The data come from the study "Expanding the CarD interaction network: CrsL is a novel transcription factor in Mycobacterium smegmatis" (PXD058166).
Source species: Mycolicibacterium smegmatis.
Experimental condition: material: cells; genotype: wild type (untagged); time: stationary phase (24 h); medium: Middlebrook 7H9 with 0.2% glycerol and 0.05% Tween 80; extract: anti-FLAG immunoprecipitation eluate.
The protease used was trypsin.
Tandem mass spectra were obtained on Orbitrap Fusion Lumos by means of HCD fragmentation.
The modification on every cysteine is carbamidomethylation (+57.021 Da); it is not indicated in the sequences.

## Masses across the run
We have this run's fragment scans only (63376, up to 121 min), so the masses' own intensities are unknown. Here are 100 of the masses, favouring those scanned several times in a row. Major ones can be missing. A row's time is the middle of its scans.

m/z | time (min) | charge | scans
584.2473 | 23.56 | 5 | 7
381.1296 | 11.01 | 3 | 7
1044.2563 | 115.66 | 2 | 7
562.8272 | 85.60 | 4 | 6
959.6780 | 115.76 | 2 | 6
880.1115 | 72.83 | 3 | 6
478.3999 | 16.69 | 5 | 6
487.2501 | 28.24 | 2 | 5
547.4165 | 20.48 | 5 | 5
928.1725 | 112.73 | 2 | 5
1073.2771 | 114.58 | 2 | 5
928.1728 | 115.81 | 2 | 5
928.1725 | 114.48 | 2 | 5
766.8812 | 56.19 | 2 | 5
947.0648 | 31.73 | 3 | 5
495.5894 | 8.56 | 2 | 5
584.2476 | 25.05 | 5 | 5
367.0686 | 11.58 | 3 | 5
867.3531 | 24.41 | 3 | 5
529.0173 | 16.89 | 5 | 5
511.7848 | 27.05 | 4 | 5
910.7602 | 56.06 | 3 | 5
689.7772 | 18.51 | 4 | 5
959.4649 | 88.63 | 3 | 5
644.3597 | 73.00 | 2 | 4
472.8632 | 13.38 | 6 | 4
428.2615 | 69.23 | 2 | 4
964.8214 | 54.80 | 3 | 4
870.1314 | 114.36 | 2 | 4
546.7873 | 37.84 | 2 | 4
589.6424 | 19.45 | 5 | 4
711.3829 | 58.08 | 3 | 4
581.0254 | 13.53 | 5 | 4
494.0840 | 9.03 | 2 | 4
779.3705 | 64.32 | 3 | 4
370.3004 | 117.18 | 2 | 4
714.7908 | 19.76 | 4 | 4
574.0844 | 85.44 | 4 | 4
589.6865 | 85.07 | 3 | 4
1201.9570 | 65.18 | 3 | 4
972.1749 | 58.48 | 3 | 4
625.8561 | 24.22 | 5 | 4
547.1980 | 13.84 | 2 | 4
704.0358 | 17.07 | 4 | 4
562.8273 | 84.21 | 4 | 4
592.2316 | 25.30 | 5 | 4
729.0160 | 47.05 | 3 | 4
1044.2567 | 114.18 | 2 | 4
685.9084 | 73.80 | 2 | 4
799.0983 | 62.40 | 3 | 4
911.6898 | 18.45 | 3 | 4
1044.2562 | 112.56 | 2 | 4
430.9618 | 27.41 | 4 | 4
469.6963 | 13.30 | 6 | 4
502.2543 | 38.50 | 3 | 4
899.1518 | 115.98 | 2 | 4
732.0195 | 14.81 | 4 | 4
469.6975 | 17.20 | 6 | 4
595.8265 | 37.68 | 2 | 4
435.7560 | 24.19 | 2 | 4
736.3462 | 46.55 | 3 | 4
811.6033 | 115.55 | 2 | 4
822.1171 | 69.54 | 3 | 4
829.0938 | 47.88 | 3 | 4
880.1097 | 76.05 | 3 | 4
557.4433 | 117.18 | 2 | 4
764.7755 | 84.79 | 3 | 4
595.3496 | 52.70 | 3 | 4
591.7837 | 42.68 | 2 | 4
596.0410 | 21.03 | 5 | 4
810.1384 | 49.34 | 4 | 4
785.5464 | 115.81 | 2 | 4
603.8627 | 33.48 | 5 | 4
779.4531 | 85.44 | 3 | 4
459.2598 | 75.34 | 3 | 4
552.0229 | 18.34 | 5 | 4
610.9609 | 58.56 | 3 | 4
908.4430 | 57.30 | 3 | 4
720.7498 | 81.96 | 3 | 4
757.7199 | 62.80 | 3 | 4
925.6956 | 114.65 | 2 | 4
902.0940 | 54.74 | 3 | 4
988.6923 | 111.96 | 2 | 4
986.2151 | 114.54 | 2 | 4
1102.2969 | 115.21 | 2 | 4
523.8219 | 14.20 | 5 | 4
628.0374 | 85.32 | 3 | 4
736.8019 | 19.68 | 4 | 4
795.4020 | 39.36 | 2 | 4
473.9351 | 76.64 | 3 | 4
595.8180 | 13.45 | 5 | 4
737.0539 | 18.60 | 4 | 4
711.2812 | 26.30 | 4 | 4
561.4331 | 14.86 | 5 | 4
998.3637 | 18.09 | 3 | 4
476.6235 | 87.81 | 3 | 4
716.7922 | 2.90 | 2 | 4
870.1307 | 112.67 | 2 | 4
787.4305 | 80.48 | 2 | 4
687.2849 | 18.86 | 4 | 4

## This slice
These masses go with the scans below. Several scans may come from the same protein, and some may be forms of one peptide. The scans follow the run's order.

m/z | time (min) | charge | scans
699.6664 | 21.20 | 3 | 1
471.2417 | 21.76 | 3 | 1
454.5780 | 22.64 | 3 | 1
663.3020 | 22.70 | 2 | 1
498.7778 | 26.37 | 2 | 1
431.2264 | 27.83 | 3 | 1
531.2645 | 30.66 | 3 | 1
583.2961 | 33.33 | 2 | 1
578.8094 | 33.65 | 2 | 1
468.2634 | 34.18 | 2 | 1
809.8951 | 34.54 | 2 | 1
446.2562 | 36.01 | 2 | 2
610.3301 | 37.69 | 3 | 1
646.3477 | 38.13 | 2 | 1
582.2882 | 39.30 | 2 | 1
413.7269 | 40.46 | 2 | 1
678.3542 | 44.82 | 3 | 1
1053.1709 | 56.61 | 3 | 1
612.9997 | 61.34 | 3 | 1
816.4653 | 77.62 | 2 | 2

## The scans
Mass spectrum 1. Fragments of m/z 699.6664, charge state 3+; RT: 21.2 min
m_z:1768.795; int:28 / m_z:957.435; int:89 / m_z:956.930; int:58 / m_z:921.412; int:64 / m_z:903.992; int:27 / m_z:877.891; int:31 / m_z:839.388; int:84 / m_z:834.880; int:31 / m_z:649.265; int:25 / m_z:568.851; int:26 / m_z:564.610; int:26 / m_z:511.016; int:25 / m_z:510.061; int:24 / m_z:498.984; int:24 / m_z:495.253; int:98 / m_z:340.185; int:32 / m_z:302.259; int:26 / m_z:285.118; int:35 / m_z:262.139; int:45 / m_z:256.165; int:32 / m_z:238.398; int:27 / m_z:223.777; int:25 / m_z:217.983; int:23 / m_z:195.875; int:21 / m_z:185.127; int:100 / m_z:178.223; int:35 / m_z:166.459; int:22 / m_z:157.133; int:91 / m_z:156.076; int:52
Matches:
  ALASSGERDGQSVGDATPIEH	0.90
From: Membrane protein (MSMEG_3144, A0QX21)
Fragment matches:
m_z:1768.795; int:28; ion:? / m_z:957.435; int:89; ion:y(19) 2+ isotope / m_z:956.930; int:58; ion:y(19) 2+ / m_z:921.412; int:64; ion:y(18) 2+ / m_z:903.992; int:27; ion:? / m_z:877.891; int:31; ion:y(17) 2+ / m_z:839.388; int:84; ion:y(8) / m_z:834.880; int:31; ion:? / m_z:649.265; int:25; ion:? / m_z:568.851; int:26; ion:? / m_z:564.610; int:26; ion:? / m_z:511.016; int:25; ion:? / m_z:510.061; int:24; ion:? / m_z:498.984; int:24; ion:? / m_z:495.253; int:98; ion:y(4) / m_z:340.185; int:32; ion:int. PIE / m_z:302.259; int:26; ion:? / m_z:285.118; int:35; ion:y(2) / m_z:262.139; int:45; ion:? / m_z:256.165; int:32; ion:b(3) / m_z:238.398; int:27; ion:? / m_z:223.777; int:25; ion:? / m_z:217.983; int:23; ion:? / m_z:195.875; int:21; ion:? / m_z:185.127; int:100; ion:b(2) / m_z:178.223; int:35; ion:? / m_z:166.459; int:22; ion:? / m_z:157.133; int:91; ion:a(2) / m_z:156.076; int:52; ion:y(1)

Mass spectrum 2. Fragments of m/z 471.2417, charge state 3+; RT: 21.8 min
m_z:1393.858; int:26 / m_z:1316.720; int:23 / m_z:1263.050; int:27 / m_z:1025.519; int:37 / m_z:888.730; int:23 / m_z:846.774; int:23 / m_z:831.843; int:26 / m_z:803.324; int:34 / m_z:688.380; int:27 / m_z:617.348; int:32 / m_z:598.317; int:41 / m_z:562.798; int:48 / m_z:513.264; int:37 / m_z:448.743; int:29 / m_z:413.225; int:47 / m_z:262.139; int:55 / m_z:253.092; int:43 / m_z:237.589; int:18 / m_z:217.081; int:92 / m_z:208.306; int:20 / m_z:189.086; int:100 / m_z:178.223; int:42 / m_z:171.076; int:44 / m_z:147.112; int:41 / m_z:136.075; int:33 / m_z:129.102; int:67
Matches:
  SEAVEAHAEILDK	0.99
From: Pyridoxamine 5'-phosphate oxidase family protein (MSMEG_3863, A0QZ16)
Fragment matches:
m_z:1393.858; int:26; ion:? / m_z:1316.720; int:23; ion:? / m_z:1263.050; int:27; ion:? / m_z:1025.519; int:37; ion:y(9) / m_z:888.730; int:23; ion:? / m_z:846.774; int:23; ion:? / m_z:831.843; int:26; ion:? / m_z:803.324; int:34; ion:? / m_z:688.380; int:27; ion:y(6) / m_z:617.348; int:32; ion:y(5) / m_z:598.317; int:41; ion:y(11) 2+ / m_z:562.798; int:48; ion:y(10) 2+ / m_z:513.264; int:37; ion:y(9) 2+ / m_z:448.743; int:29; ion:y(8) 2+ / m_z:413.225; int:47; ion:y(7) 2+ / m_z:262.139; int:55; ion:y(2) / m_z:253.092; int:43; ion:? / m_z:237.589; int:18; ion:? / m_z:217.081; int:92; ion:b(2) / m_z:208.306; int:20; ion:? / m_z:189.086; int:100; ion:a(2) / m_z:178.223; int:42; ion:? / m_z:171.076; int:44; ion:? / m_z:147.112; int:41; ion:y(1) / m_z:136.075; int:33; ion:? / m_z:129.102; int:67; ion:y(1)-H2O

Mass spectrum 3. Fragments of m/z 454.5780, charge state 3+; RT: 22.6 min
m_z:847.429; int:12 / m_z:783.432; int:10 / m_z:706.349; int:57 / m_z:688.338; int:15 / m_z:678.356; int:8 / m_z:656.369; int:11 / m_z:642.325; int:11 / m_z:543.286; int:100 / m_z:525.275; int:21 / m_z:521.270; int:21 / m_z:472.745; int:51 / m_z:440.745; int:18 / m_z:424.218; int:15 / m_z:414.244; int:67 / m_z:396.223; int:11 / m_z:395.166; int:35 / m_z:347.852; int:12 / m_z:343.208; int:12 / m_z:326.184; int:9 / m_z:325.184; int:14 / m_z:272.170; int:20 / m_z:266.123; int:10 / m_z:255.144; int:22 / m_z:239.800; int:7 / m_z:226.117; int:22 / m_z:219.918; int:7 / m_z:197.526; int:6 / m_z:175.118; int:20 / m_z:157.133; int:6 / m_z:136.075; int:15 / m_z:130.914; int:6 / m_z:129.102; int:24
Matches:
  AGHEPTLIEAAPR	0.99
From: Monooxygenase (MSMEG_1980, A0QTV6)
Fragment matches:
m_z:847.429; int:12; ion:? / m_z:783.432; int:10; ion:? / m_z:706.349; int:57; ion:b(7) / m_z:688.338; int:15; ion:b(7)-H2O / m_z:678.356; int:8; ion:a(7) / m_z:656.369; int:11; ion:y(6) / m_z:642.325; int:11; ion:? / m_z:543.286; int:100; ion:y(5) / m_z:525.275; int:21; ion:y(5)-H2O / m_z:521.270; int:21; ion:? / m_z:472.745; int:51; ion:? / m_z:440.745; int:18; ion:? / m_z:424.218; int:15; ion:? / m_z:414.244; int:67; ion:y(4) / m_z:396.223; int:11; ion:? / m_z:395.166; int:35; ion:b(4) / m_z:347.852; int:12; ion:? / m_z:343.208; int:12; ion:y(3) / m_z:326.184; int:9; ion:y(3)-NH3 / m_z:325.184; int:14; ion:? / m_z:272.170; int:20; ion:y(2) / m_z:266.123; int:10; ion:b(3) / m_z:255.144; int:22; ion:y(2)-NH3 / m_z:239.800; int:7; ion:? / m_z:226.117; int:22; ion:? / m_z:219.918; int:7; ion:? / m_z:197.526; int:6; ion:? / m_z:175.118; int:20; ion:y(1) / m_z:157.133; int:6; ion:? / m_z:136.075; int:15; ion:? / m_z:130.914; int:6; ion:? / m_z:129.102; int:24; ion:?

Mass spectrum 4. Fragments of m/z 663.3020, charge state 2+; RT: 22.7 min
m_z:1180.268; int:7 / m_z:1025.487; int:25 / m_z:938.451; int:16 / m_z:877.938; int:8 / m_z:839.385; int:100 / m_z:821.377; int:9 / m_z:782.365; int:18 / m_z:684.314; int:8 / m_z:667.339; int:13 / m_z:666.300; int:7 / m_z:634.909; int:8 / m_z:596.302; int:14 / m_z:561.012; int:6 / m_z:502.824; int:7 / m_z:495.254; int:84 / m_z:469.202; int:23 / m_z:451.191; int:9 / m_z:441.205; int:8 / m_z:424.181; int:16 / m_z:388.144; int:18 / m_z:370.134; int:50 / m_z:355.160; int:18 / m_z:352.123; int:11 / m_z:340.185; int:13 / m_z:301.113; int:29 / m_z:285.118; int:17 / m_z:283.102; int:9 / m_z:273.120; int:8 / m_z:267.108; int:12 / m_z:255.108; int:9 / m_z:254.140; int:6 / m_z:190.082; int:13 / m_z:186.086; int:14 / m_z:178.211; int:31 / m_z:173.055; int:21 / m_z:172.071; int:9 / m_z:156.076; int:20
Compared with scan 1, the neutral mass is about 771.39 Da lighter. Shared peaks include scan 1's y(1), y(2), y(4) and y(8).
Matches:
  DGQSVGDATPIEH	0.99
From: Membrane protein (MSMEG_3144, A0QX21)
Fragment matches:
m_z:1180.268; int:7; ion:? / m_z:1025.487; int:25; ion:y(10) / m_z:938.451; int:16; ion:y(9) / m_z:877.938; int:8; ion:? / m_z:839.385; int:100; ion:y(8) / m_z:821.377; int:9; ion:y(8)-H2O / m_z:782.365; int:18; ion:y(7) / m_z:684.314; int:8; ion:? / m_z:667.339; int:13; ion:y(6) / m_z:666.300; int:7; ion:? / m_z:634.909; int:8; ion:? / m_z:596.302; int:14; ion:y(5) / m_z:561.012; int:6; ion:? / m_z:502.824; int:7; ion:? / m_z:495.254; int:84; ion:y(4) / m_z:469.202; int:23; ion:b(5)-H2O / m_z:451.191; int:9; ion:? / m_z:441.205; int:8; ion:? / m_z:424.181; int:16; ion:? / m_z:388.144; int:18; ion:b(4) / m_z:370.134; int:50; ion:b(4)-H2O / m_z:355.160; int:18; ion:? / m_z:352.123; int:11; ion:? / m_z:340.185; int:13; ion:int. PIE / m_z:301.113; int:29; ion:b(3) / m_z:285.118; int:17; ion:y(2) / m_z:283.102; int:9; ion:b(3)-H2O / m_z:273.120; int:8; ion:a(3) / m_z:267.108; int:12; ion:y(2)-H2O / m_z:255.108; int:9; ion:? / m_z:254.140; int:6; ion:? / m_z:190.082; int:13; ion:? / m_z:186.086; int:14; ion:int. GQ / m_z:178.211; int:31; ion:? / m_z:173.055; int:21; ion:b(2) / m_z:172.071; int:9; ion:? / m_z:156.076; int:20; ion:y(1)

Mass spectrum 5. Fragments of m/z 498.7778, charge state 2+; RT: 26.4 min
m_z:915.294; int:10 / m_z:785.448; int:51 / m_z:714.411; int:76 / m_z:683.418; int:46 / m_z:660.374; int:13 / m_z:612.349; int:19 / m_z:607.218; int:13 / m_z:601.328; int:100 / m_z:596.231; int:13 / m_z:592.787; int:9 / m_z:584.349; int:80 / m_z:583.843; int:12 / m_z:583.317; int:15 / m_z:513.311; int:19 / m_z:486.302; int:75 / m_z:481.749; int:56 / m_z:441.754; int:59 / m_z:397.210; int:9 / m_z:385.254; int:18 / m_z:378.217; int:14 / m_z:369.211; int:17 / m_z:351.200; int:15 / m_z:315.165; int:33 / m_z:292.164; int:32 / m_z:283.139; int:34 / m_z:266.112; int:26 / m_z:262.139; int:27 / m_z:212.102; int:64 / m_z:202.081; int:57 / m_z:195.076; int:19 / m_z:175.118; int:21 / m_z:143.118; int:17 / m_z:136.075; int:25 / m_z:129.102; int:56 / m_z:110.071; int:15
Matches:
  NPAIDTPLR	0.99
From: Membrane protein (MSMEG_3144, A0QX21)
Fragment matches:
m_z:915.294; int:10; ion:? / m_z:785.448; int:51; ion:y(7) / m_z:714.411; int:76; ion:y(6) / m_z:683.418; int:46; ion:? / m_z:660.374; int:13; ion:? / m_z:612.349; int:19; ion:? / m_z:607.218; int:13; ion:? / m_z:601.328; int:100; ion:y(5) / m_z:596.231; int:13; ion:? / m_z:592.787; int:9; ion:? / m_z:584.349; int:80; ion:? / m_z:583.843; int:12; ion:? / m_z:583.317; int:15; ion:y(5)-H2O / m_z:513.311; int:19; ion:? / m_z:486.302; int:75; ion:y(4) / m_z:481.749; int:56; ion:? / m_z:441.754; int:59; ion:y(8) 2+ / m_z:397.210; int:9; ion:int. PAID / m_z:385.254; int:18; ion:y(3) / m_z:378.217; int:14; ion:? / m_z:369.211; int:17; ion:? / m_z:351.200; int:15; ion:? / m_z:315.165; int:33; ion:? / m_z:292.164; int:32; ion:y(5)-H2O 2+ / m_z:283.139; int:34; ion:b(3) / m_z:266.112; int:26; ion:b(3)-NH3 / m_z:262.139; int:27; ion:? / m_z:212.102; int:64; ion:b(2) / m_z:202.081; int:57; ion:? / m_z:195.076; int:19; ion:b(2)-NH3 / m_z:175.118; int:21; ion:y(1) / m_z:143.118; int:17; ion:? / m_z:136.075; int:25; ion:? / m_z:129.102; int:56; ion:? / m_z:110.071; int:15; ion:?
Probable second peptide in the scan: SNLVAAGPIR (2+), giving 202.08 b(2), 315.17 b(3), 513.31 y(5), 584.35 y(6), 683.42 y(7)

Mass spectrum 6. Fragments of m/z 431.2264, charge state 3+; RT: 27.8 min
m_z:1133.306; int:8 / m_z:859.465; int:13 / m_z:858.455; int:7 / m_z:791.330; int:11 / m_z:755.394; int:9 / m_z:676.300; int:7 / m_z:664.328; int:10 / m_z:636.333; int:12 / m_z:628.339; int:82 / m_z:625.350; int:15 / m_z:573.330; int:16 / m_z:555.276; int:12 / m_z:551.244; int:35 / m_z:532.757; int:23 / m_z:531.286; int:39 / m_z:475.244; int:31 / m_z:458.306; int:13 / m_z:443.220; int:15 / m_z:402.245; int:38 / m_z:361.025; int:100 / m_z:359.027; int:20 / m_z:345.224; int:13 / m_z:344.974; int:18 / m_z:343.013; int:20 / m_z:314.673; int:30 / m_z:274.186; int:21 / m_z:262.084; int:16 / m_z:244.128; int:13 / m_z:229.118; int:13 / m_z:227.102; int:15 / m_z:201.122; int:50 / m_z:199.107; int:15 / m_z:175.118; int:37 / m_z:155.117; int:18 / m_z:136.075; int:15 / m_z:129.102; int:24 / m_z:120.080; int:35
Matches:
  KDSGYLPELNR	0.99
From: ABC amino acid transporter, permease component (MSMEI_6142, I7GAJ0)
Fragment matches:
m_z:1133.306; int:8; ion:? / m_z:859.465; int:13; ion:? / m_z:858.455; int:7; ion:? / m_z:791.330; int:11; ion:? / m_z:755.394; int:9; ion:? / m_z:676.300; int:7; ion:? / m_z:664.328; int:10; ion:b(6) / m_z:636.333; int:12; ion:a(6) / m_z:628.339; int:82; ion:y(5) / m_z:625.350; int:15; ion:? / m_z:573.330; int:16; ion:? / m_z:555.276; int:12; ion:? / m_z:551.244; int:35; ion:b(5) / m_z:532.757; int:23; ion:? / m_z:531.286; int:39; ion:y(4) / m_z:475.244; int:31; ion:? / m_z:458.306; int:13; ion:? / m_z:443.220; int:15; ion:? / m_z:402.245; int:38; ion:y(3) / m_z:361.025; int:100; ion:? / m_z:359.027; int:20; ion:? / m_z:345.224; int:13; ion:? / m_z:344.974; int:18; ion:? / m_z:343.013; int:20; ion:? / m_z:314.673; int:30; ion:y(5) 2+ / m_z:274.186; int:21; ion:? / m_z:262.084; int:16; ion:? / m_z:244.128; int:13; ion:b(2) / m_z:229.118; int:13; ion:? / m_z:227.102; int:15; ion:b(2)-NH3 / m_z:201.122; int:50; ion:? / m_z:199.107; int:15; ion:? / m_z:175.118; int:37; ion:y(1) / m_z:155.117; int:18; ion:? / m_z:136.075; int:15; ion:immonium Y / m_z:129.102; int:24; ion:? / m_z:120.080; int:35; ion:?

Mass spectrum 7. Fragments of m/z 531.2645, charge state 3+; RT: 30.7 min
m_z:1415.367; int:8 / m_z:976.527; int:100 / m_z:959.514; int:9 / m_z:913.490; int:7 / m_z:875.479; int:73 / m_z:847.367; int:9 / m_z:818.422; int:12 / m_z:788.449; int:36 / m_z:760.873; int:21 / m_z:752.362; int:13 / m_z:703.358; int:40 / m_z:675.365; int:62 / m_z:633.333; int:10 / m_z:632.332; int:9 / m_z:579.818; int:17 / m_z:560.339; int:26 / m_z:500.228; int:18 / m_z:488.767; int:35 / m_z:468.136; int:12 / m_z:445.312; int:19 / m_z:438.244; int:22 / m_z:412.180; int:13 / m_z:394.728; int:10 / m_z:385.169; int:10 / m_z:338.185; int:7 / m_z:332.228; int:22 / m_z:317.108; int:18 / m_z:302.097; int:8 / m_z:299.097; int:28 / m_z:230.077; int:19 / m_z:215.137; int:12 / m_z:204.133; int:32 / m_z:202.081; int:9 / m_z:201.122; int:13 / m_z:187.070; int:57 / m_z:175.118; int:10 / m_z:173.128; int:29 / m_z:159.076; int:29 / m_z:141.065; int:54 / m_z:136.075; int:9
Matches:
  ADDNSITSLDDLKGK	0.99
From: ABC amino acid transporter, permease component (MSMEI_6142, I7GAJ0)
Fragment matches:
m_z:1415.367; int:8; ion:? / m_z:976.527; int:100; ion:y(9) / m_z:959.514; int:9; ion:? / m_z:913.490; int:7; ion:? / m_z:875.479; int:73; ion:y(8) / m_z:847.367; int:9; ion:? / m_z:818.422; int:12; ion:? / m_z:788.449; int:36; ion:y(7) / m_z:760.873; int:21; ion:y(14) 2+ / m_z:752.362; int:13; ion:y(14)-NH3 2+ / m_z:703.358; int:40; ion:y(13) 2+ / m_z:675.365; int:62; ion:y(6) / m_z:633.333; int:10; ion:? / m_z:632.332; int:9; ion:? / m_z:579.818; int:17; ion:y(11)-H2O 2+ / m_z:560.339; int:26; ion:y(5) / m_z:500.228; int:18; ion:? / m_z:488.767; int:35; ion:y(9) 2+ / m_z:468.136; int:12; ion:? / m_z:445.312; int:19; ion:y(4) / m_z:438.244; int:22; ion:y(8) 2+ / m_z:412.180; int:13; ion:? / m_z:394.728; int:10; ion:y(7) 2+ / m_z:385.169; int:10; ion:? / m_z:338.185; int:7; ion:y(6) 2+ / m_z:332.228; int:22; ion:y(3) / m_z:317.108; int:18; ion:int. DNS / m_z:302.097; int:8; ion:b(3) / m_z:299.097; int:28; ion:int. DNS-H2O / m_z:230.077; int:19; ion:int. DN / m_z:215.137; int:12; ion:int. IT / m_z:204.133; int:32; ion:y(2) / m_z:202.081; int:9; ion:int. NS / m_z:201.122; int:13; ion:int. SI / m_z:187.070; int:57; ion:b(2) / m_z:175.118; int:10; ion:? / m_z:173.128; int:29; ion:int. SI-CO / m_z:159.076; int:29; ion:a(2) / m_z:141.065; int:54; ion:? / m_z:136.075; int:9; ion:?

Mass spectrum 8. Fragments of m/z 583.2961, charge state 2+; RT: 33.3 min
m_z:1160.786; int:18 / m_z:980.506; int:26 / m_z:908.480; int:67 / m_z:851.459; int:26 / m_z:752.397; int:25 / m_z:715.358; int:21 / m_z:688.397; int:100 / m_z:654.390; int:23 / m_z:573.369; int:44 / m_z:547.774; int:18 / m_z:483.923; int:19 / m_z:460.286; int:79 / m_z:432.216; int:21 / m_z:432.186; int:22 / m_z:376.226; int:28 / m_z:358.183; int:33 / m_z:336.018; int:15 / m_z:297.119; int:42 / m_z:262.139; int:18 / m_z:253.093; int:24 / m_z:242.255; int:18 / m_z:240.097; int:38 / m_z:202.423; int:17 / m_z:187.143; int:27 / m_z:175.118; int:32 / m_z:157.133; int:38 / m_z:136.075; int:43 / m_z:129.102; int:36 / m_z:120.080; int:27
Matches:
  EQGYDITAIR	0.99
From: Monooxygenase (MSMEG_1980, A0QTV6)
Fragment matches:
m_z:1160.786; int:18; ion:? / m_z:980.506; int:26; ion:? / m_z:908.480; int:67; ion:y(8) / m_z:851.459; int:26; ion:y(7) / m_z:752.397; int:25; ion:? / m_z:715.358; int:21; ion:? / m_z:688.397; int:100; ion:y(6) / m_z:654.390; int:23; ion:? / m_z:573.369; int:44; ion:y(5) / m_z:547.774; int:18; ion:? / m_z:483.923; int:19; ion:? / m_z:460.286; int:79; ion:y(4) / m_z:432.216; int:21; ion:? / m_z:432.186; int:22; ion:? / m_z:376.226; int:28; ion:? / m_z:358.183; int:33; ion:? / m_z:336.018; int:15; ion:? / m_z:297.119; int:42; ion:b(3)-H2O / m_z:262.139; int:18; ion:? / m_z:253.093; int:24; ion:? / m_z:242.255; int:18; ion:? / m_z:240.097; int:38; ion:b(2)-H2O / m_z:202.423; int:17; ion:? / m_z:187.143; int:27; ion:? / m_z:175.118; int:32; ion:y(1) / m_z:157.133; int:38; ion:? / m_z:136.075; int:43; ion:immonium Y / m_z:129.102; int:36; ion:? / m_z:120.080; int:27; ion:?

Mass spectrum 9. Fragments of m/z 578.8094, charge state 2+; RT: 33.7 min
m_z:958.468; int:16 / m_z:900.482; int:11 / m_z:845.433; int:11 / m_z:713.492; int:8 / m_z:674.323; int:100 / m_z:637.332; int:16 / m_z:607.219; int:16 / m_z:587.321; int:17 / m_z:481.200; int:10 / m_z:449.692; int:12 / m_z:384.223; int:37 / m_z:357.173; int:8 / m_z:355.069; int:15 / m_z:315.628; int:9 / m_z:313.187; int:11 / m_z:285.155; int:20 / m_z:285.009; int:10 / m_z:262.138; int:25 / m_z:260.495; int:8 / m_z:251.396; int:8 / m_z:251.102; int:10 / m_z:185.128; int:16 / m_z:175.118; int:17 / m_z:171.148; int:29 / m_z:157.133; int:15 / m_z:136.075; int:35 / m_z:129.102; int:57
Matches:
  VVNAVPWTDR	0.98
From: Monooxygenase (MSMEG_1980, A0QTV6)
Fragment matches:
m_z:958.468; int:16; ion:y(8) / m_z:900.482; int:11; ion:? / m_z:845.433; int:11; ion:? / m_z:713.492; int:8; ion:? / m_z:674.323; int:100; ion:y(5) / m_z:637.332; int:16; ion:? / m_z:607.219; int:16; ion:? / m_z:587.321; int:17; ion:? / m_z:481.200; int:10; ion:? / m_z:449.692; int:12; ion:? / m_z:384.223; int:37; ion:b(4) / m_z:357.173; int:8; ion:? / m_z:355.069; int:15; ion:? / m_z:315.628; int:9; ion:? / m_z:313.187; int:11; ion:b(3) / m_z:285.155; int:20; ion:int. VNA / m_z:285.009; int:10; ion:? / m_z:262.138; int:25; ion:? / m_z:260.495; int:8; ion:? / m_z:251.396; int:8; ion:? / m_z:251.102; int:10; ion:? / m_z:185.128; int:16; ion:? / m_z:175.118; int:17; ion:y(1) / m_z:171.148; int:29; ion:a(2) / m_z:157.133; int:15; ion:? / m_z:136.075; int:35; ion:? / m_z:129.102; int:57; ion:?

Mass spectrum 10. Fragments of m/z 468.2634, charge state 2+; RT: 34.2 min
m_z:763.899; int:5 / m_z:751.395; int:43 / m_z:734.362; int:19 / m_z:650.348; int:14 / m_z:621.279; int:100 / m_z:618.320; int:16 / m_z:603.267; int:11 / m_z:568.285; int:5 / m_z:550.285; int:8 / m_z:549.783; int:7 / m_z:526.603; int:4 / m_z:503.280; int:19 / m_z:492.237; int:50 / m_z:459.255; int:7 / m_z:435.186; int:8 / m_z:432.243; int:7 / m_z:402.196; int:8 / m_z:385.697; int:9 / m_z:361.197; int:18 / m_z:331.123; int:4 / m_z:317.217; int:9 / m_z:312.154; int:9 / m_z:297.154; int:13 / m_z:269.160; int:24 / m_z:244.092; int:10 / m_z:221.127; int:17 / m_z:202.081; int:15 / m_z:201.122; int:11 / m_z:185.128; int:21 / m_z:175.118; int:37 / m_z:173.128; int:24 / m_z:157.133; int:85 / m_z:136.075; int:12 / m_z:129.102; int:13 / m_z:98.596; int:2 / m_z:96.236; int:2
Matches:
  AITFADVAK	0.99
From: Pyridoxamine 5'-phosphate oxidase family protein (MSMEG_3863, A0QZ16)
Fragment matches:
m_z:763.899; int:5; ion:? / m_z:751.395; int:43; ion:y(7) / m_z:734.362; int:19; ion:y(7)-NH3 / m_z:650.348; int:14; ion:y(6) / m_z:621.279; int:100; ion:? / m_z:618.320; int:16; ion:? / m_z:603.267; int:11; ion:? / m_z:568.285; int:5; ion:? / m_z:550.285; int:8; ion:? / m_z:549.783; int:7; ion:? / m_z:526.603; int:4; ion:? / m_z:503.280; int:19; ion:y(5) / m_z:492.237; int:50; ion:? / m_z:459.255; int:7; ion:p-H2O 2+ / m_z:435.186; int:8; ion:int. TFAD / m_z:432.243; int:7; ion:y(4) / m_z:402.196; int:8; ion:? / m_z:385.697; int:9; ion:? / m_z:361.197; int:18; ion:? / m_z:331.123; int:4; ion:? / m_z:317.217; int:9; ion:y(3) / m_z:312.154; int:9; ion:? / m_z:297.154; int:13; ion:? / m_z:269.160; int:24; ion:? / m_z:244.092; int:10; ion:? / m_z:221.127; int:17; ion:? / m_z:202.081; int:15; ion:? / m_z:201.122; int:11; ion:y(2)-NH3 / m_z:185.128; int:21; ion:b(2) / m_z:175.118; int:37; ion:? / m_z:173.128; int:24; ion:? / m_z:157.133; int:85; ion:a(2) / m_z:136.075; int:12; ion:? / m_z:129.102; int:13; ion:y(1)-H2O / m_z:98.596; int:2; ion:? / m_z:96.236; int:2; ion:?

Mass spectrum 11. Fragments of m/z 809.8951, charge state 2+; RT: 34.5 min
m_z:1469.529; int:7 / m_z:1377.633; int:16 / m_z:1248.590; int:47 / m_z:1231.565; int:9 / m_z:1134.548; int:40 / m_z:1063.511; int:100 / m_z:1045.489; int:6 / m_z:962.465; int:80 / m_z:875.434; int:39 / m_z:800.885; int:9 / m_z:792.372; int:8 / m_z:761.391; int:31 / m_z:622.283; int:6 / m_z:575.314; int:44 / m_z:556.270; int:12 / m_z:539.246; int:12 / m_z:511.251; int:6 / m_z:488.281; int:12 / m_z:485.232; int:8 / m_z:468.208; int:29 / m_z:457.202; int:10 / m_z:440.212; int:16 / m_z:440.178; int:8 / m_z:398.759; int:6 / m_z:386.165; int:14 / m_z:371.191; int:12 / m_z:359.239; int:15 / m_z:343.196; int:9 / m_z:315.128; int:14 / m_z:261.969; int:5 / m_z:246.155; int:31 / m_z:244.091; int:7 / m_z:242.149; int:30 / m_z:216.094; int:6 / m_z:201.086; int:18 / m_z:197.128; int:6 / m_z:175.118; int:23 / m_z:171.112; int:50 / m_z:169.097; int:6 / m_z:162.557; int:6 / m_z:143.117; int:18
Matches:
  VAAENATSNWSEIAR	0.99
From: ABC amino acid transporter, permease component (MSMEI_6142, I7GAJ0)
Fragment matches:
m_z:1469.529; int:7; ion:? / m_z:1377.633; int:16; ion:y(12) / m_z:1248.590; int:47; ion:y(11) / m_z:1231.565; int:9; ion:y(11)-NH3 / m_z:1134.548; int:40; ion:y(10) / m_z:1063.511; int:100; ion:y(9) / m_z:1045.489; int:6; ion:? / m_z:962.465; int:80; ion:y(8) / m_z:875.434; int:39; ion:y(7) / m_z:800.885; int:9; ion:p-H2O 2+ / m_z:792.372; int:8; ion:? / m_z:761.391; int:31; ion:y(6) / m_z:622.283; int:6; ion:? / m_z:575.314; int:44; ion:y(5) / m_z:556.270; int:12; ion:b(6) / m_z:539.246; int:12; ion:b(6)-NH3 / m_z:511.251; int:6; ion:? / m_z:488.281; int:12; ion:y(4) / m_z:485.232; int:8; ion:b(5) / m_z:468.208; int:29; ion:b(5)-NH3 / m_z:457.202; int:10; ion:? / m_z:440.212; int:16; ion:? / m_z:440.178; int:8; ion:? / m_z:398.759; int:6; ion:? / m_z:386.165; int:14; ion:int. AAEN / m_z:371.191; int:12; ion:b(4) / m_z:359.239; int:15; ion:y(3) / m_z:343.196; int:9; ion:a(4) / m_z:315.128; int:14; ion:int. AEN / m_z:261.969; int:5; ion:? / m_z:246.155; int:31; ion:y(2) / m_z:244.091; int:7; ion:int. EN / m_z:242.149; int:30; ion:b(3) / m_z:216.094; int:6; ion:? / m_z:201.086; int:18; ion:int. AE / m_z:197.128; int:6; ion:? / m_z:175.118; int:23; ion:y(1) / m_z:171.112; int:50; ion:b(2) / m_z:169.097; int:6; ion:? / m_z:162.557; int:6; ion:? / m_z:143.117; int:18; ion:a(2)

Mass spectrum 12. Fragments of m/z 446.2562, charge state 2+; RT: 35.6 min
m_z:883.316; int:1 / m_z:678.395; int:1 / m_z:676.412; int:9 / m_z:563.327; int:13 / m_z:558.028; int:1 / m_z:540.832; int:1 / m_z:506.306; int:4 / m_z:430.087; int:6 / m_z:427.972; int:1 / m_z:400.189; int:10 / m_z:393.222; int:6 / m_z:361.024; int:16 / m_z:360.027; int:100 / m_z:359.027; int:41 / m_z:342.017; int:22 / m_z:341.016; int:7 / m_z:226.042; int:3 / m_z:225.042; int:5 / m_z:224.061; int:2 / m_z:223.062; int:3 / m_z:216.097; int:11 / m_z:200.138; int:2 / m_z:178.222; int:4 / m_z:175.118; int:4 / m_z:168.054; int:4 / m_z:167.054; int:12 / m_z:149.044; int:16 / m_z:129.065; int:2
Matches:
  TNLGIAFR	0.99
From: Monooxygenase (MSMEG_1980, A0QTV6)
Fragment matches:
m_z:883.316; int:1; ion:? / m_z:678.395; int:1; ion:? / m_z:676.412; int:9; ion:y(6) / m_z:563.327; int:13; ion:y(5) / m_z:558.028; int:1; ion:? / m_z:540.832; int:1; ion:? / m_z:506.306; int:4; ion:y(4) / m_z:430.087; int:6; ion:? / m_z:427.972; int:1; ion:? / m_z:400.189; int:10; ion:? / m_z:393.222; int:6; ion:y(3) / m_z:361.024; int:16; ion:? / m_z:360.027; int:100; ion:? / m_z:359.027; int:41; ion:? / m_z:342.017; int:22; ion:? / m_z:341.016; int:7; ion:? / m_z:226.042; int:3; ion:? / m_z:225.042; int:5; ion:? / m_z:224.061; int:2; ion:? / m_z:223.062; int:3; ion:? / m_z:216.097; int:11; ion:b(2) / m_z:200.138; int:2; ion:? / m_z:178.222; int:4; ion:? / m_z:175.118; int:4; ion:y(1) / m_z:168.054; int:4; ion:? / m_z:167.054; int:12; ion:? / m_z:149.044; int:16; ion:? / m_z:129.065; int:2; ion:?

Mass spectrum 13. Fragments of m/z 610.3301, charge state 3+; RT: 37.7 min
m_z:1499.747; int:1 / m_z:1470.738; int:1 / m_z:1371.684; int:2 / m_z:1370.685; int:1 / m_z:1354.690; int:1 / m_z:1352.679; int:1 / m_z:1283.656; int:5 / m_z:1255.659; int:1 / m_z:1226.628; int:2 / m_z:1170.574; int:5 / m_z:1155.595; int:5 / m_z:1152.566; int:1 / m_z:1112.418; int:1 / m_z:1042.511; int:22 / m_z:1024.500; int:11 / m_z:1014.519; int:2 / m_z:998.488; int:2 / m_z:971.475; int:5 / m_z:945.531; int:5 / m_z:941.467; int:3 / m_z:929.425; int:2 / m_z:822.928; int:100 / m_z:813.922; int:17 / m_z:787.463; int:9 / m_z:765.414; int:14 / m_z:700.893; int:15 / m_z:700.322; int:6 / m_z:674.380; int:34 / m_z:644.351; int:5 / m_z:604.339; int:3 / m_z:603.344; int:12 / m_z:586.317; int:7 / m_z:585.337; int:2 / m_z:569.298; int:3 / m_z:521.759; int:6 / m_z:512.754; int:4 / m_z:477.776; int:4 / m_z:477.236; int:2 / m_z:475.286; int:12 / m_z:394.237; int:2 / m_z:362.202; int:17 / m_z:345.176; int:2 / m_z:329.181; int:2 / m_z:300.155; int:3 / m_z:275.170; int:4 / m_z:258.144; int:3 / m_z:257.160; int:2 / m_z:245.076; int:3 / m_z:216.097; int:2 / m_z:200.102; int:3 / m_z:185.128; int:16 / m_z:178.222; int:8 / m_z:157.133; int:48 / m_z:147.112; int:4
Matches:
  ALDELRADGTLAQISQK	0.99
From: ABC amino acid transporter, permease component (MSMEI_6142, I7GAJ0)
Fragment matches:
m_z:1499.747; int:1; ion:? / m_z:1470.738; int:1; ion:? / m_z:1371.684; int:2; ion:? / m_z:1370.685; int:1; ion:? / m_z:1354.690; int:1; ion:b(13) / m_z:1352.679; int:1; ion:? / m_z:1283.656; int:5; ion:? / m_z:1255.659; int:1; ion:? / m_z:1226.628; int:2; ion:b(12) / m_z:1170.574; int:5; ion:? / m_z:1155.595; int:5; ion:b(11) / m_z:1152.566; int:1; ion:? / m_z:1112.418; int:1; ion:? / m_z:1042.511; int:22; ion:b(10) / m_z:1024.500; int:11; ion:b(10)-H2O / m_z:1014.519; int:2; ion:a(10) / m_z:998.488; int:2; ion:? / m_z:971.475; int:5; ion:? / m_z:945.531; int:5; ion:y(9) / m_z:941.467; int:3; ion:b(9) / m_z:929.425; int:2; ion:? / m_z:822.928; int:100; ion:y(15) 2+ / m_z:813.922; int:17; ion:y(15)-H2O 2+ / m_z:787.463; int:9; ion:y(7) / m_z:765.414; int:14; ion:y(14) 2+ / m_z:700.893; int:15; ion:y(13) 2+ / m_z:700.322; int:6; ion:? / m_z:674.380; int:34; ion:y(6) / m_z:644.351; int:5; ion:y(12) 2+ / m_z:604.339; int:3; ion:? / m_z:603.344; int:12; ion:y(5) / m_z:586.317; int:7; ion:y(5)-NH3 / m_z:585.337; int:2; ion:y(5)-H2O / m_z:569.298; int:3; ion:b(11)-H2O 2+ / m_z:521.759; int:6; ion:b(10) 2+ / m_z:512.754; int:4; ion:b(10)-H2O 2+ / m_z:477.776; int:4; ion:? / m_z:477.236; int:2; ion:? / m_z:475.286; int:12; ion:y(4) / m_z:394.237; int:2; ion:y(7) 2+ / m_z:362.202; int:17; ion:y(3) / m_z:345.176; int:2; ion:y(3)-NH3 / m_z:329.181; int:2; ion:y(6)-NH3 2+ / m_z:300.155; int:3; ion:b(3) / m_z:275.170; int:4; ion:y(2) / m_z:258.144; int:3; ion:y(2)-NH3 / m_z:257.160; int:2; ion:y(2)-H2O / m_z:245.076; int:3; ion:int. DE / m_z:216.097; int:2; ion:int. SQ / m_z:200.102; int:3; ion:int. AQ / m_z:185.128; int:16; ion:b(2) / m_z:178.222; int:8; ion:? / m_z:157.133; int:48; ion:a(2) / m_z:147.112; int:4; ion:y(1)

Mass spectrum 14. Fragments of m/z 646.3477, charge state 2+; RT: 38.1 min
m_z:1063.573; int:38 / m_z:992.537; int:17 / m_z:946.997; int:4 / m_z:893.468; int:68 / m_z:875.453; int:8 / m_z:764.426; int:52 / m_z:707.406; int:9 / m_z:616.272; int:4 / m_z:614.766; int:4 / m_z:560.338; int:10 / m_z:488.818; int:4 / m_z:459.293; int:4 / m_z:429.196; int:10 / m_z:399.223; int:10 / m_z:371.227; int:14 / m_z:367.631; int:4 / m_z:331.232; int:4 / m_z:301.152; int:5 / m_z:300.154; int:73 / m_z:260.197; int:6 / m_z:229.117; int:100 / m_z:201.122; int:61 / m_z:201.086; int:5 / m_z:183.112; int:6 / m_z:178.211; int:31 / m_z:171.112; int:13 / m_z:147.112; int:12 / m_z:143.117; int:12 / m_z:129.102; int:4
Matches:
  VEAVEGFTQAIK	0.99
From: ABC amino acid transporter, permease component (MSMEI_6142, I7GAJ0)
Fragment matches:
m_z:1063.573; int:38; ion:y(10) / m_z:992.537; int:17; ion:y(9) / m_z:946.997; int:4; ion:? / m_z:893.468; int:68; ion:y(8) / m_z:875.453; int:8; ion:y(8)-H2O / m_z:764.426; int:52; ion:y(7) / m_z:707.406; int:9; ion:y(6) / m_z:616.272; int:4; ion:? / m_z:614.766; int:4; ion:? / m_z:560.338; int:10; ion:y(5) / m_z:488.818; int:4; ion:? / m_z:459.293; int:4; ion:y(4) / m_z:429.196; int:10; ion:int. EAVE / m_z:399.223; int:10; ion:b(4) / m_z:371.227; int:14; ion:a(4) / m_z:367.631; int:4; ion:? / m_z:331.232; int:4; ion:y(3) / m_z:301.152; int:5; ion:int. TQA / m_z:300.154; int:73; ion:b(3) / m_z:260.197; int:6; ion:y(2) / m_z:229.117; int:100; ion:b(2) / m_z:201.122; int:61; ion:a(2) / m_z:201.086; int:5; ion:int. EA / m_z:183.112; int:6; ion:? / m_z:178.211; int:31; ion:? / m_z:171.112; int:13; ion:int. AV / m_z:147.112; int:12; ion:y(1) / m_z:143.117; int:12; ion:int. AV-CO / m_z:129.102; int:4; ion:y(1)-H2O

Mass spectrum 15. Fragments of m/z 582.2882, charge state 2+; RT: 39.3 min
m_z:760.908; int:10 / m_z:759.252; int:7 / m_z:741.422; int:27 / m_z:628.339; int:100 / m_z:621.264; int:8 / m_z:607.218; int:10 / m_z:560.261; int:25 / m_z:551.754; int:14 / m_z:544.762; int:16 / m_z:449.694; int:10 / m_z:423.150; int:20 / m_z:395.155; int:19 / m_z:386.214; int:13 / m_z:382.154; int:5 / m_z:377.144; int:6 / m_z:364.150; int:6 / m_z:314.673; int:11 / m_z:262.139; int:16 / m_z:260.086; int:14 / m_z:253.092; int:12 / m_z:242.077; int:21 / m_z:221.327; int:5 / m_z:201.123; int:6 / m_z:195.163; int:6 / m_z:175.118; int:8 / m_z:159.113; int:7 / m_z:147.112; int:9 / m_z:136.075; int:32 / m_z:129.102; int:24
Against scan 6, the neutral mass is about 128.10 Da lighter. Shared peaks include that scan's y(1), y(5) and y(5) 2+. Shifted by that mass: that scan's b(5) to 423.15 (b(4) here).
Matches:
  DSGYLPELNR	0.90
From: ABC amino acid transporter, permease component (MSMEI_6142, I7GAJ0)
Fragment matches:
m_z:760.908; int:10; ion:? / m_z:759.252; int:7; ion:? / m_z:741.422; int:27; ion:y(6) / m_z:628.339; int:100; ion:y(5) / m_z:621.264; int:8; ion:? / m_z:607.218; int:10; ion:? / m_z:560.261; int:25; ion:? / m_z:551.754; int:14; ion:? / m_z:544.762; int:16; ion:? / m_z:449.694; int:10; ion:? / m_z:423.150; int:20; ion:b(4) / m_z:395.155; int:19; ion:a(4) / m_z:386.214; int:13; ion:? / m_z:382.154; int:5; ion:? / m_z:377.144; int:6; ion:? / m_z:364.150; int:6; ion:? / m_z:314.673; int:11; ion:y(5) 2+ / m_z:262.139; int:16; ion:? / m_z:260.086; int:14; ion:b(3) / m_z:253.092; int:12; ion:? / m_z:242.077; int:21; ion:b(3)-H2O / m_z:221.327; int:5; ion:? / m_z:201.123; int:6; ion:? / m_z:195.163; int:6; ion:? / m_z:175.118; int:8; ion:y(1) / m_z:159.113; int:7; ion:? / m_z:147.112; int:9; ion:? / m_z:136.075; int:32; ion:immonium Y / m_z:129.102; int:24; ion:?

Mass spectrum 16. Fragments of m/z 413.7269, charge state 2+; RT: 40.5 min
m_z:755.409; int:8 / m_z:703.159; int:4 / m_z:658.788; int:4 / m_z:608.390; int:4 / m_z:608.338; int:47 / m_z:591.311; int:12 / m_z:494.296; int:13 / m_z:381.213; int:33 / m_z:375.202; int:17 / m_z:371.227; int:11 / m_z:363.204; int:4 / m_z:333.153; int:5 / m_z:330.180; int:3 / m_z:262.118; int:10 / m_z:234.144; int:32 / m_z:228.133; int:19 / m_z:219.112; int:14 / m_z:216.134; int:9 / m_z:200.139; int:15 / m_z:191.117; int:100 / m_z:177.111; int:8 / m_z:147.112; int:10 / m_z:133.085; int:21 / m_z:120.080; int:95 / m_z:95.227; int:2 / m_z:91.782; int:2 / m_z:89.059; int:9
Matches:
  AFNLFSK	0.99
From: Pyridoxamine 5'-phosphate oxidase family protein (MSMEG_3863, A0QZ16)
Fragment matches:
m_z:755.409; int:8; ion:y(6) / m_z:703.159; int:4; ion:? / m_z:658.788; int:4; ion:? / m_z:608.390; int:4; ion:? / m_z:608.338; int:47; ion:y(5) / m_z:591.311; int:12; ion:y(5)-NH3 / m_z:494.296; int:13; ion:y(4) / m_z:381.213; int:33; ion:y(3) / m_z:375.202; int:17; ion:int. FNL / m_z:371.227; int:11; ion:? / m_z:363.204; int:4; ion:y(3)-H2O / m_z:333.153; int:5; ion:b(3) / m_z:330.180; int:3; ion:? / m_z:262.118; int:10; ion:int. FN / m_z:234.144; int:32; ion:y(2) / m_z:228.133; int:19; ion:int. NL / m_z:219.112; int:14; ion:b(2) / m_z:216.134; int:9; ion:y(2)-H2O / m_z:200.139; int:15; ion:int. NL-CO / m_z:191.117; int:100; ion:a(2) / m_z:177.111; int:8; ion:? / m_z:147.112; int:10; ion:y(1) / m_z:133.085; int:21; ion:? / m_z:120.080; int:95; ion:immonium F / m_z:95.227; int:2; ion:? / m_z:91.782; int:2; ion:? / m_z:89.059; int:9; ion:?

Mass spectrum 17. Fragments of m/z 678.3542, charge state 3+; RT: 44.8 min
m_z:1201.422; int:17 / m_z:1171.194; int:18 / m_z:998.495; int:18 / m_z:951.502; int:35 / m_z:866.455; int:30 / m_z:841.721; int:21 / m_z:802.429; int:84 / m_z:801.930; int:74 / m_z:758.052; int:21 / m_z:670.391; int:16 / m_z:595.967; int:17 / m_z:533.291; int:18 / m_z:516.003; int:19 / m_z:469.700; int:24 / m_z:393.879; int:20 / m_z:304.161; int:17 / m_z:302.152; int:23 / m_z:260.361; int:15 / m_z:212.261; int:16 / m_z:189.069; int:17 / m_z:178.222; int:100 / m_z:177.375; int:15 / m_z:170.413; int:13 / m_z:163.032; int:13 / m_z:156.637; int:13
Matches:
  MGIEPALREQGYDITAIR	0.60
From: Monooxygenase (MSMEG_1980, A0QTV6), if the peptide is right
Fragment matches:
m_z:1201.422; int:17; ion:? / m_z:1171.194; int:18; ion:? / m_z:998.495; int:18; ion:? / m_z:951.502; int:35; ion:y(17) 2+ / m_z:866.455; int:30; ion:y(15) 2+ / m_z:841.721; int:21; ion:? / m_z:802.429; int:84; ion:y(14) 2+ isotope / m_z:801.930; int:74; ion:y(14) 2+ / m_z:758.052; int:21; ion:? / m_z:670.391; int:16; ion:y(6)-H2O / m_z:595.967; int:17; ion:? / m_z:533.291; int:18; ion:? / m_z:516.003; int:19; ion:? / m_z:469.700; int:24; ion:? / m_z:393.879; int:20; ion:? / m_z:304.161; int:17; ion:? / m_z:302.152; int:23; ion:b(3) / m_z:260.361; int:15; ion:? / m_z:212.261; int:16; ion:? / m_z:189.069; int:17; ion:b(2) / m_z:178.222; int:100; ion:? / m_z:177.375; int:15; ion:? / m_z:170.413; int:13; ion:? / m_z:163.032; int:13; ion:? / m_z:156.637; int:13; ion:?

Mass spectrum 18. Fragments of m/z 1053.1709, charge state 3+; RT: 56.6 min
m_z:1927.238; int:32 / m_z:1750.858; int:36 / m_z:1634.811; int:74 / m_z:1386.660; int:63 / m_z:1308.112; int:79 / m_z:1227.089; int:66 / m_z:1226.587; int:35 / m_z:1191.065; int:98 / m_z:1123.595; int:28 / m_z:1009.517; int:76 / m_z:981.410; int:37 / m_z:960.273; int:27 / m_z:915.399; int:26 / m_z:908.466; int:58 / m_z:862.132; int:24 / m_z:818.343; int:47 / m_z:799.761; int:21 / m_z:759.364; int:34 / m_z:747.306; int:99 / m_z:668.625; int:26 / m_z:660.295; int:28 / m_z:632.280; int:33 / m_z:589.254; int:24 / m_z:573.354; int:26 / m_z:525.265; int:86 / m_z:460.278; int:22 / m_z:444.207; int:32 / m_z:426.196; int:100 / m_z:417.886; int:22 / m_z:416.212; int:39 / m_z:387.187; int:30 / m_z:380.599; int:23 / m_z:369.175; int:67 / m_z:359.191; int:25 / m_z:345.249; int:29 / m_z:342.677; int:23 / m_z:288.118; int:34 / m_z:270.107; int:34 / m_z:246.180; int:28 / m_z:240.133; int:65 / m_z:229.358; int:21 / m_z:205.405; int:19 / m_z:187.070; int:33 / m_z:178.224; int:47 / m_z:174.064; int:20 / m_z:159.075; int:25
Matches:
  VGTEGVYAPFSYHDPATNELTGYDIDVVK	0.90
From: ABC amino acid transporter, permease component (MSMEI_6142, I7GAJ0)
Fragment matches:
m_z:1927.238; int:32; ion:? / m_z:1750.858; int:36; ion:? / m_z:1634.811; int:74; ion:y(15) / m_z:1386.660; int:63; ion:? / m_z:1308.112; int:79; ion:y(23) 2+ / m_z:1227.089; int:66; ion:y(22) 2+ isotope / m_z:1226.587; int:35; ion:y(22) 2+ / m_z:1191.065; int:98; ion:y(21) 2+ / m_z:1123.595; int:28; ion:? / m_z:1009.517; int:76; ion:y(9) / m_z:981.410; int:37; ion:? / m_z:960.273; int:27; ion:? / m_z:915.399; int:26; ion:? / m_z:908.466; int:58; ion:y(8) / m_z:862.132; int:24; ion:? / m_z:818.343; int:47; ion:? / m_z:799.761; int:21; ion:? / m_z:759.364; int:34; ion:b(8)-H2O / m_z:747.306; int:99; ion:int. PFSYHD / m_z:668.625; int:26; ion:? / m_z:660.295; int:28; ion:? / m_z:632.280; int:33; ion:int. PFSYH / m_z:589.254; int:24; ion:? / m_z:573.354; int:26; ion:y(5) / m_z:525.265; int:86; ion:b(6)-H2O / m_z:460.278; int:22; ion:y(4) / m_z:444.207; int:32; ion:b(5) / m_z:426.196; int:100; ion:b(5)-H2O / m_z:417.886; int:22; ion:? / m_z:416.212; int:39; ion:a(5) / m_z:387.187; int:30; ion:b(4) / m_z:380.599; int:23; ion:? / m_z:369.175; int:67; ion:b(4)-H2O / m_z:359.191; int:25; ion:a(4) / m_z:345.249; int:29; ion:y(3) / m_z:342.677; int:23; ion:? / m_z:288.118; int:34; ion:int. GTE / m_z:270.107; int:34; ion:int. GTE-H2O / m_z:246.180; int:28; ion:y(2) / m_z:240.133; int:65; ion:b(3)-H2O / m_z:229.358; int:21; ion:? / m_z:205.405; int:19; ion:? / m_z:187.070; int:33; ion:int. EG / m_z:178.224; int:47; ion:? / m_z:174.064; int:20; ion:? / m_z:159.075; int:25; ion:int. GT

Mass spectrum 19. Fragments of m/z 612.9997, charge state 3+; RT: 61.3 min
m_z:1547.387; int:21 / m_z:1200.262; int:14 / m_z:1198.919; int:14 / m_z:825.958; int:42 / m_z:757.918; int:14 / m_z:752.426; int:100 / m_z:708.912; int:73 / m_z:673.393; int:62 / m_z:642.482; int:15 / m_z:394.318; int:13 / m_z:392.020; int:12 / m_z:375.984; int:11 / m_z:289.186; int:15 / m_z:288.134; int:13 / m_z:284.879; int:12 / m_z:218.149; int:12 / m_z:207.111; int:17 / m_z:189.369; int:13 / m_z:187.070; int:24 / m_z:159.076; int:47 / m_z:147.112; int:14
Matches:
  DAFSAYETALRPLIAAK	0.90
From: Monooxygenase (MSMEG_1980, A0QTV6)
Fragment matches:
m_z:1547.387; int:21; ion:? / m_z:1200.262; int:14; ion:? / m_z:1198.919; int:14; ion:? / m_z:825.958; int:42; ion:y(15) 2+ / m_z:757.918; int:14; ion:? / m_z:752.426; int:100; ion:y(14) 2+ / m_z:708.912; int:73; ion:y(13) 2+ / m_z:673.393; int:62; ion:y(12) 2+ / m_z:642.482; int:15; ion:? / m_z:394.318; int:13; ion:? / m_z:392.020; int:12; ion:? / m_z:375.984; int:11; ion:? / m_z:289.186; int:15; ion:y(3) / m_z:288.134; int:13; ion:? / m_z:284.879; int:12; ion:? / m_z:218.149; int:12; ion:y(2) / m_z:207.111; int:17; ion:? / m_z:189.369; int:13; ion:? / m_z:187.070; int:24; ion:b(2) / m_z:159.076; int:47; ion:a(2) / m_z:147.112; int:14; ion:y(1)

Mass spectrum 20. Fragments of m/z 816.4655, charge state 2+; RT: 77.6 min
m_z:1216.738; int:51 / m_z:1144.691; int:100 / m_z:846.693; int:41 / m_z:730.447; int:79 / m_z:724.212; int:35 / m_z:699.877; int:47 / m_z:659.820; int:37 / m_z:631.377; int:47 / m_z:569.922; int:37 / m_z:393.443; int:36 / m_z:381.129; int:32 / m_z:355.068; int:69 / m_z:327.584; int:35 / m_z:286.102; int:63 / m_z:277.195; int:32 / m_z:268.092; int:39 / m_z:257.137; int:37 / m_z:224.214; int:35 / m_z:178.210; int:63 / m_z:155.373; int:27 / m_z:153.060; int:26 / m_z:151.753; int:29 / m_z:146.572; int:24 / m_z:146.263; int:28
Matches:
  DTSLASTILVTELLR	0.60
From: ABC amino acid transporter, permease component (MSMEI_6142, I7GAJ0), if the peptide is right
Fragment matches:
m_z:1216.738; int:51; ion:? / m_z:1144.691; int:100; ion:y(10) / m_z:846.693; int:41; ion:? / m_z:730.447; int:79; ion:y(6) / m_z:724.212; int:35; ion:? / m_z:699.877; int:47; ion:? / m_z:659.820; int:37; ion:? / m_z:631.377; int:47; ion:y(5) / m_z:569.922; int:37; ion:? / m_z:393.443; int:36; ion:? / m_z:381.129; int:32; ion:? / m_z:355.068; int:69; ion:? / m_z:327.584; int:35; ion:? / m_z:286.102; int:63; ion:b(3)-H2O / m_z:277.195; int:32; ion:? / m_z:268.092; int:39; ion:? / m_z:257.137; int:37; ion:? / m_z:224.214; int:35; ion:? / m_z:178.210; int:63; ion:? / m_z:155.373; int:27; ion:? / m_z:153.060; int:26; ion:? / m_z:151.753; int:29; ion:? / m_z:146.572; int:24; ion:? / m_z:146.263; int:28; ion:?

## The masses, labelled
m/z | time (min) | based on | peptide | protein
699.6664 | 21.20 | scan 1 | ALASSGERDGQSVGDATPIEH | Membrane protein (A0QX21)
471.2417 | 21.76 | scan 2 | SEAVEAHAEILDK | Pyridoxamine 5'-phosphate oxidase family protein (A0QZ16)
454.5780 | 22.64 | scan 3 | AGHEPTLIEAAPR | Monooxygenase (A0QTV6)
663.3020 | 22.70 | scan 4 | DGQSVGDATPIEH | Membrane protein (A0QX21)
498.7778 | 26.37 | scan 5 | NPAIDTPLR | Membrane protein (A0QX21)
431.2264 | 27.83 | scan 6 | KDSGYLPELNR | ABC amino acid transporter, permease component (I7GAJ0)
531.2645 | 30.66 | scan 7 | ADDNSITSLDDLKGK | ABC amino acid transporter, permease component (I7GAJ0)
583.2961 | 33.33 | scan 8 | EQGYDITAIR | Monooxygenase (A0QTV6)
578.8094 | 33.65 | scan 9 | VVNAVPWTDR | Monooxygenase (A0QTV6)
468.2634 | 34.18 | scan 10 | AITFADVAK | Pyridoxamine 5'-phosphate oxidase family protein (A0QZ16)
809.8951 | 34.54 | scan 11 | VAAENATSNWSEIAR | ABC amino acid transporter, permease component (I7GAJ0)
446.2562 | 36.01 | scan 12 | TNLGIAFR | Monooxygenase (A0QTV6)
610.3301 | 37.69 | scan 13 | ALDELRADGTLAQISQK | ABC amino acid transporter, permease component (I7GAJ0)
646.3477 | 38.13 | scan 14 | VEAVEGFTQAIK | ABC amino acid transporter, permease component (I7GAJ0)
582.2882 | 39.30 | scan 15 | DSGYLPELNR | ABC amino acid transporter, permease component (I7GAJ0)
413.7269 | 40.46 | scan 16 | AFNLFSK | Pyridoxamine 5'-phosphate oxidase family protein (A0QZ16)
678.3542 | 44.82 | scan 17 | MGIEPALREQGYDITAIR (uncertain) | Monooxygenase (A0QTV6), if the peptide is right
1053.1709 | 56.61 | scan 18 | VGTEGVYAPFSYHDPATNELTGYDIDVVK | ABC amino acid transporter, permease component (I7GAJ0)
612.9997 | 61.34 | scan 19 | DAFSAYETALRPLIAAK | Monooxygenase (A0QTV6)
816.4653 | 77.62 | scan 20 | DTSLASTILVTELLR (uncertain) | ABC amino acid transporter, permease component (I7GAJ0), if the peptide is right

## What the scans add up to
- Scans 1, 4 and 5: 3 peptides of Membrane protein (MSMEG_3144, A0QX21). These scans cover residues 80-88 and 180-200 of its 200 residues.
- Scans 2, 10 and 16: 3 peptides of Pyridoxamine 5'-phosphate oxidase family protein (MSMEG_3863, A0QZ16). These scans cover residues 2-10, 72-84 and 104-110 of its 130 residues.
- Scans 3, 8, 9, 12 and 19: 5 peptides of Monooxygenase (MSMEG_1980, A0QTV6). These scans cover residues 22-34, 63-72, 321-337, 352-359 and 365-374 of its 391 residues. Scan 17 may belong here too.
- Scans 6, 7, 11, 13, 14, 15 and 18: 7 peptides of ABC amino acid transporter, permease component (MSMEI_6142, I7GAJ0). These scans cover residues 41-69, 132-161, 167-178 and 225-252 of its 491 residues. Scan 20 may belong here too.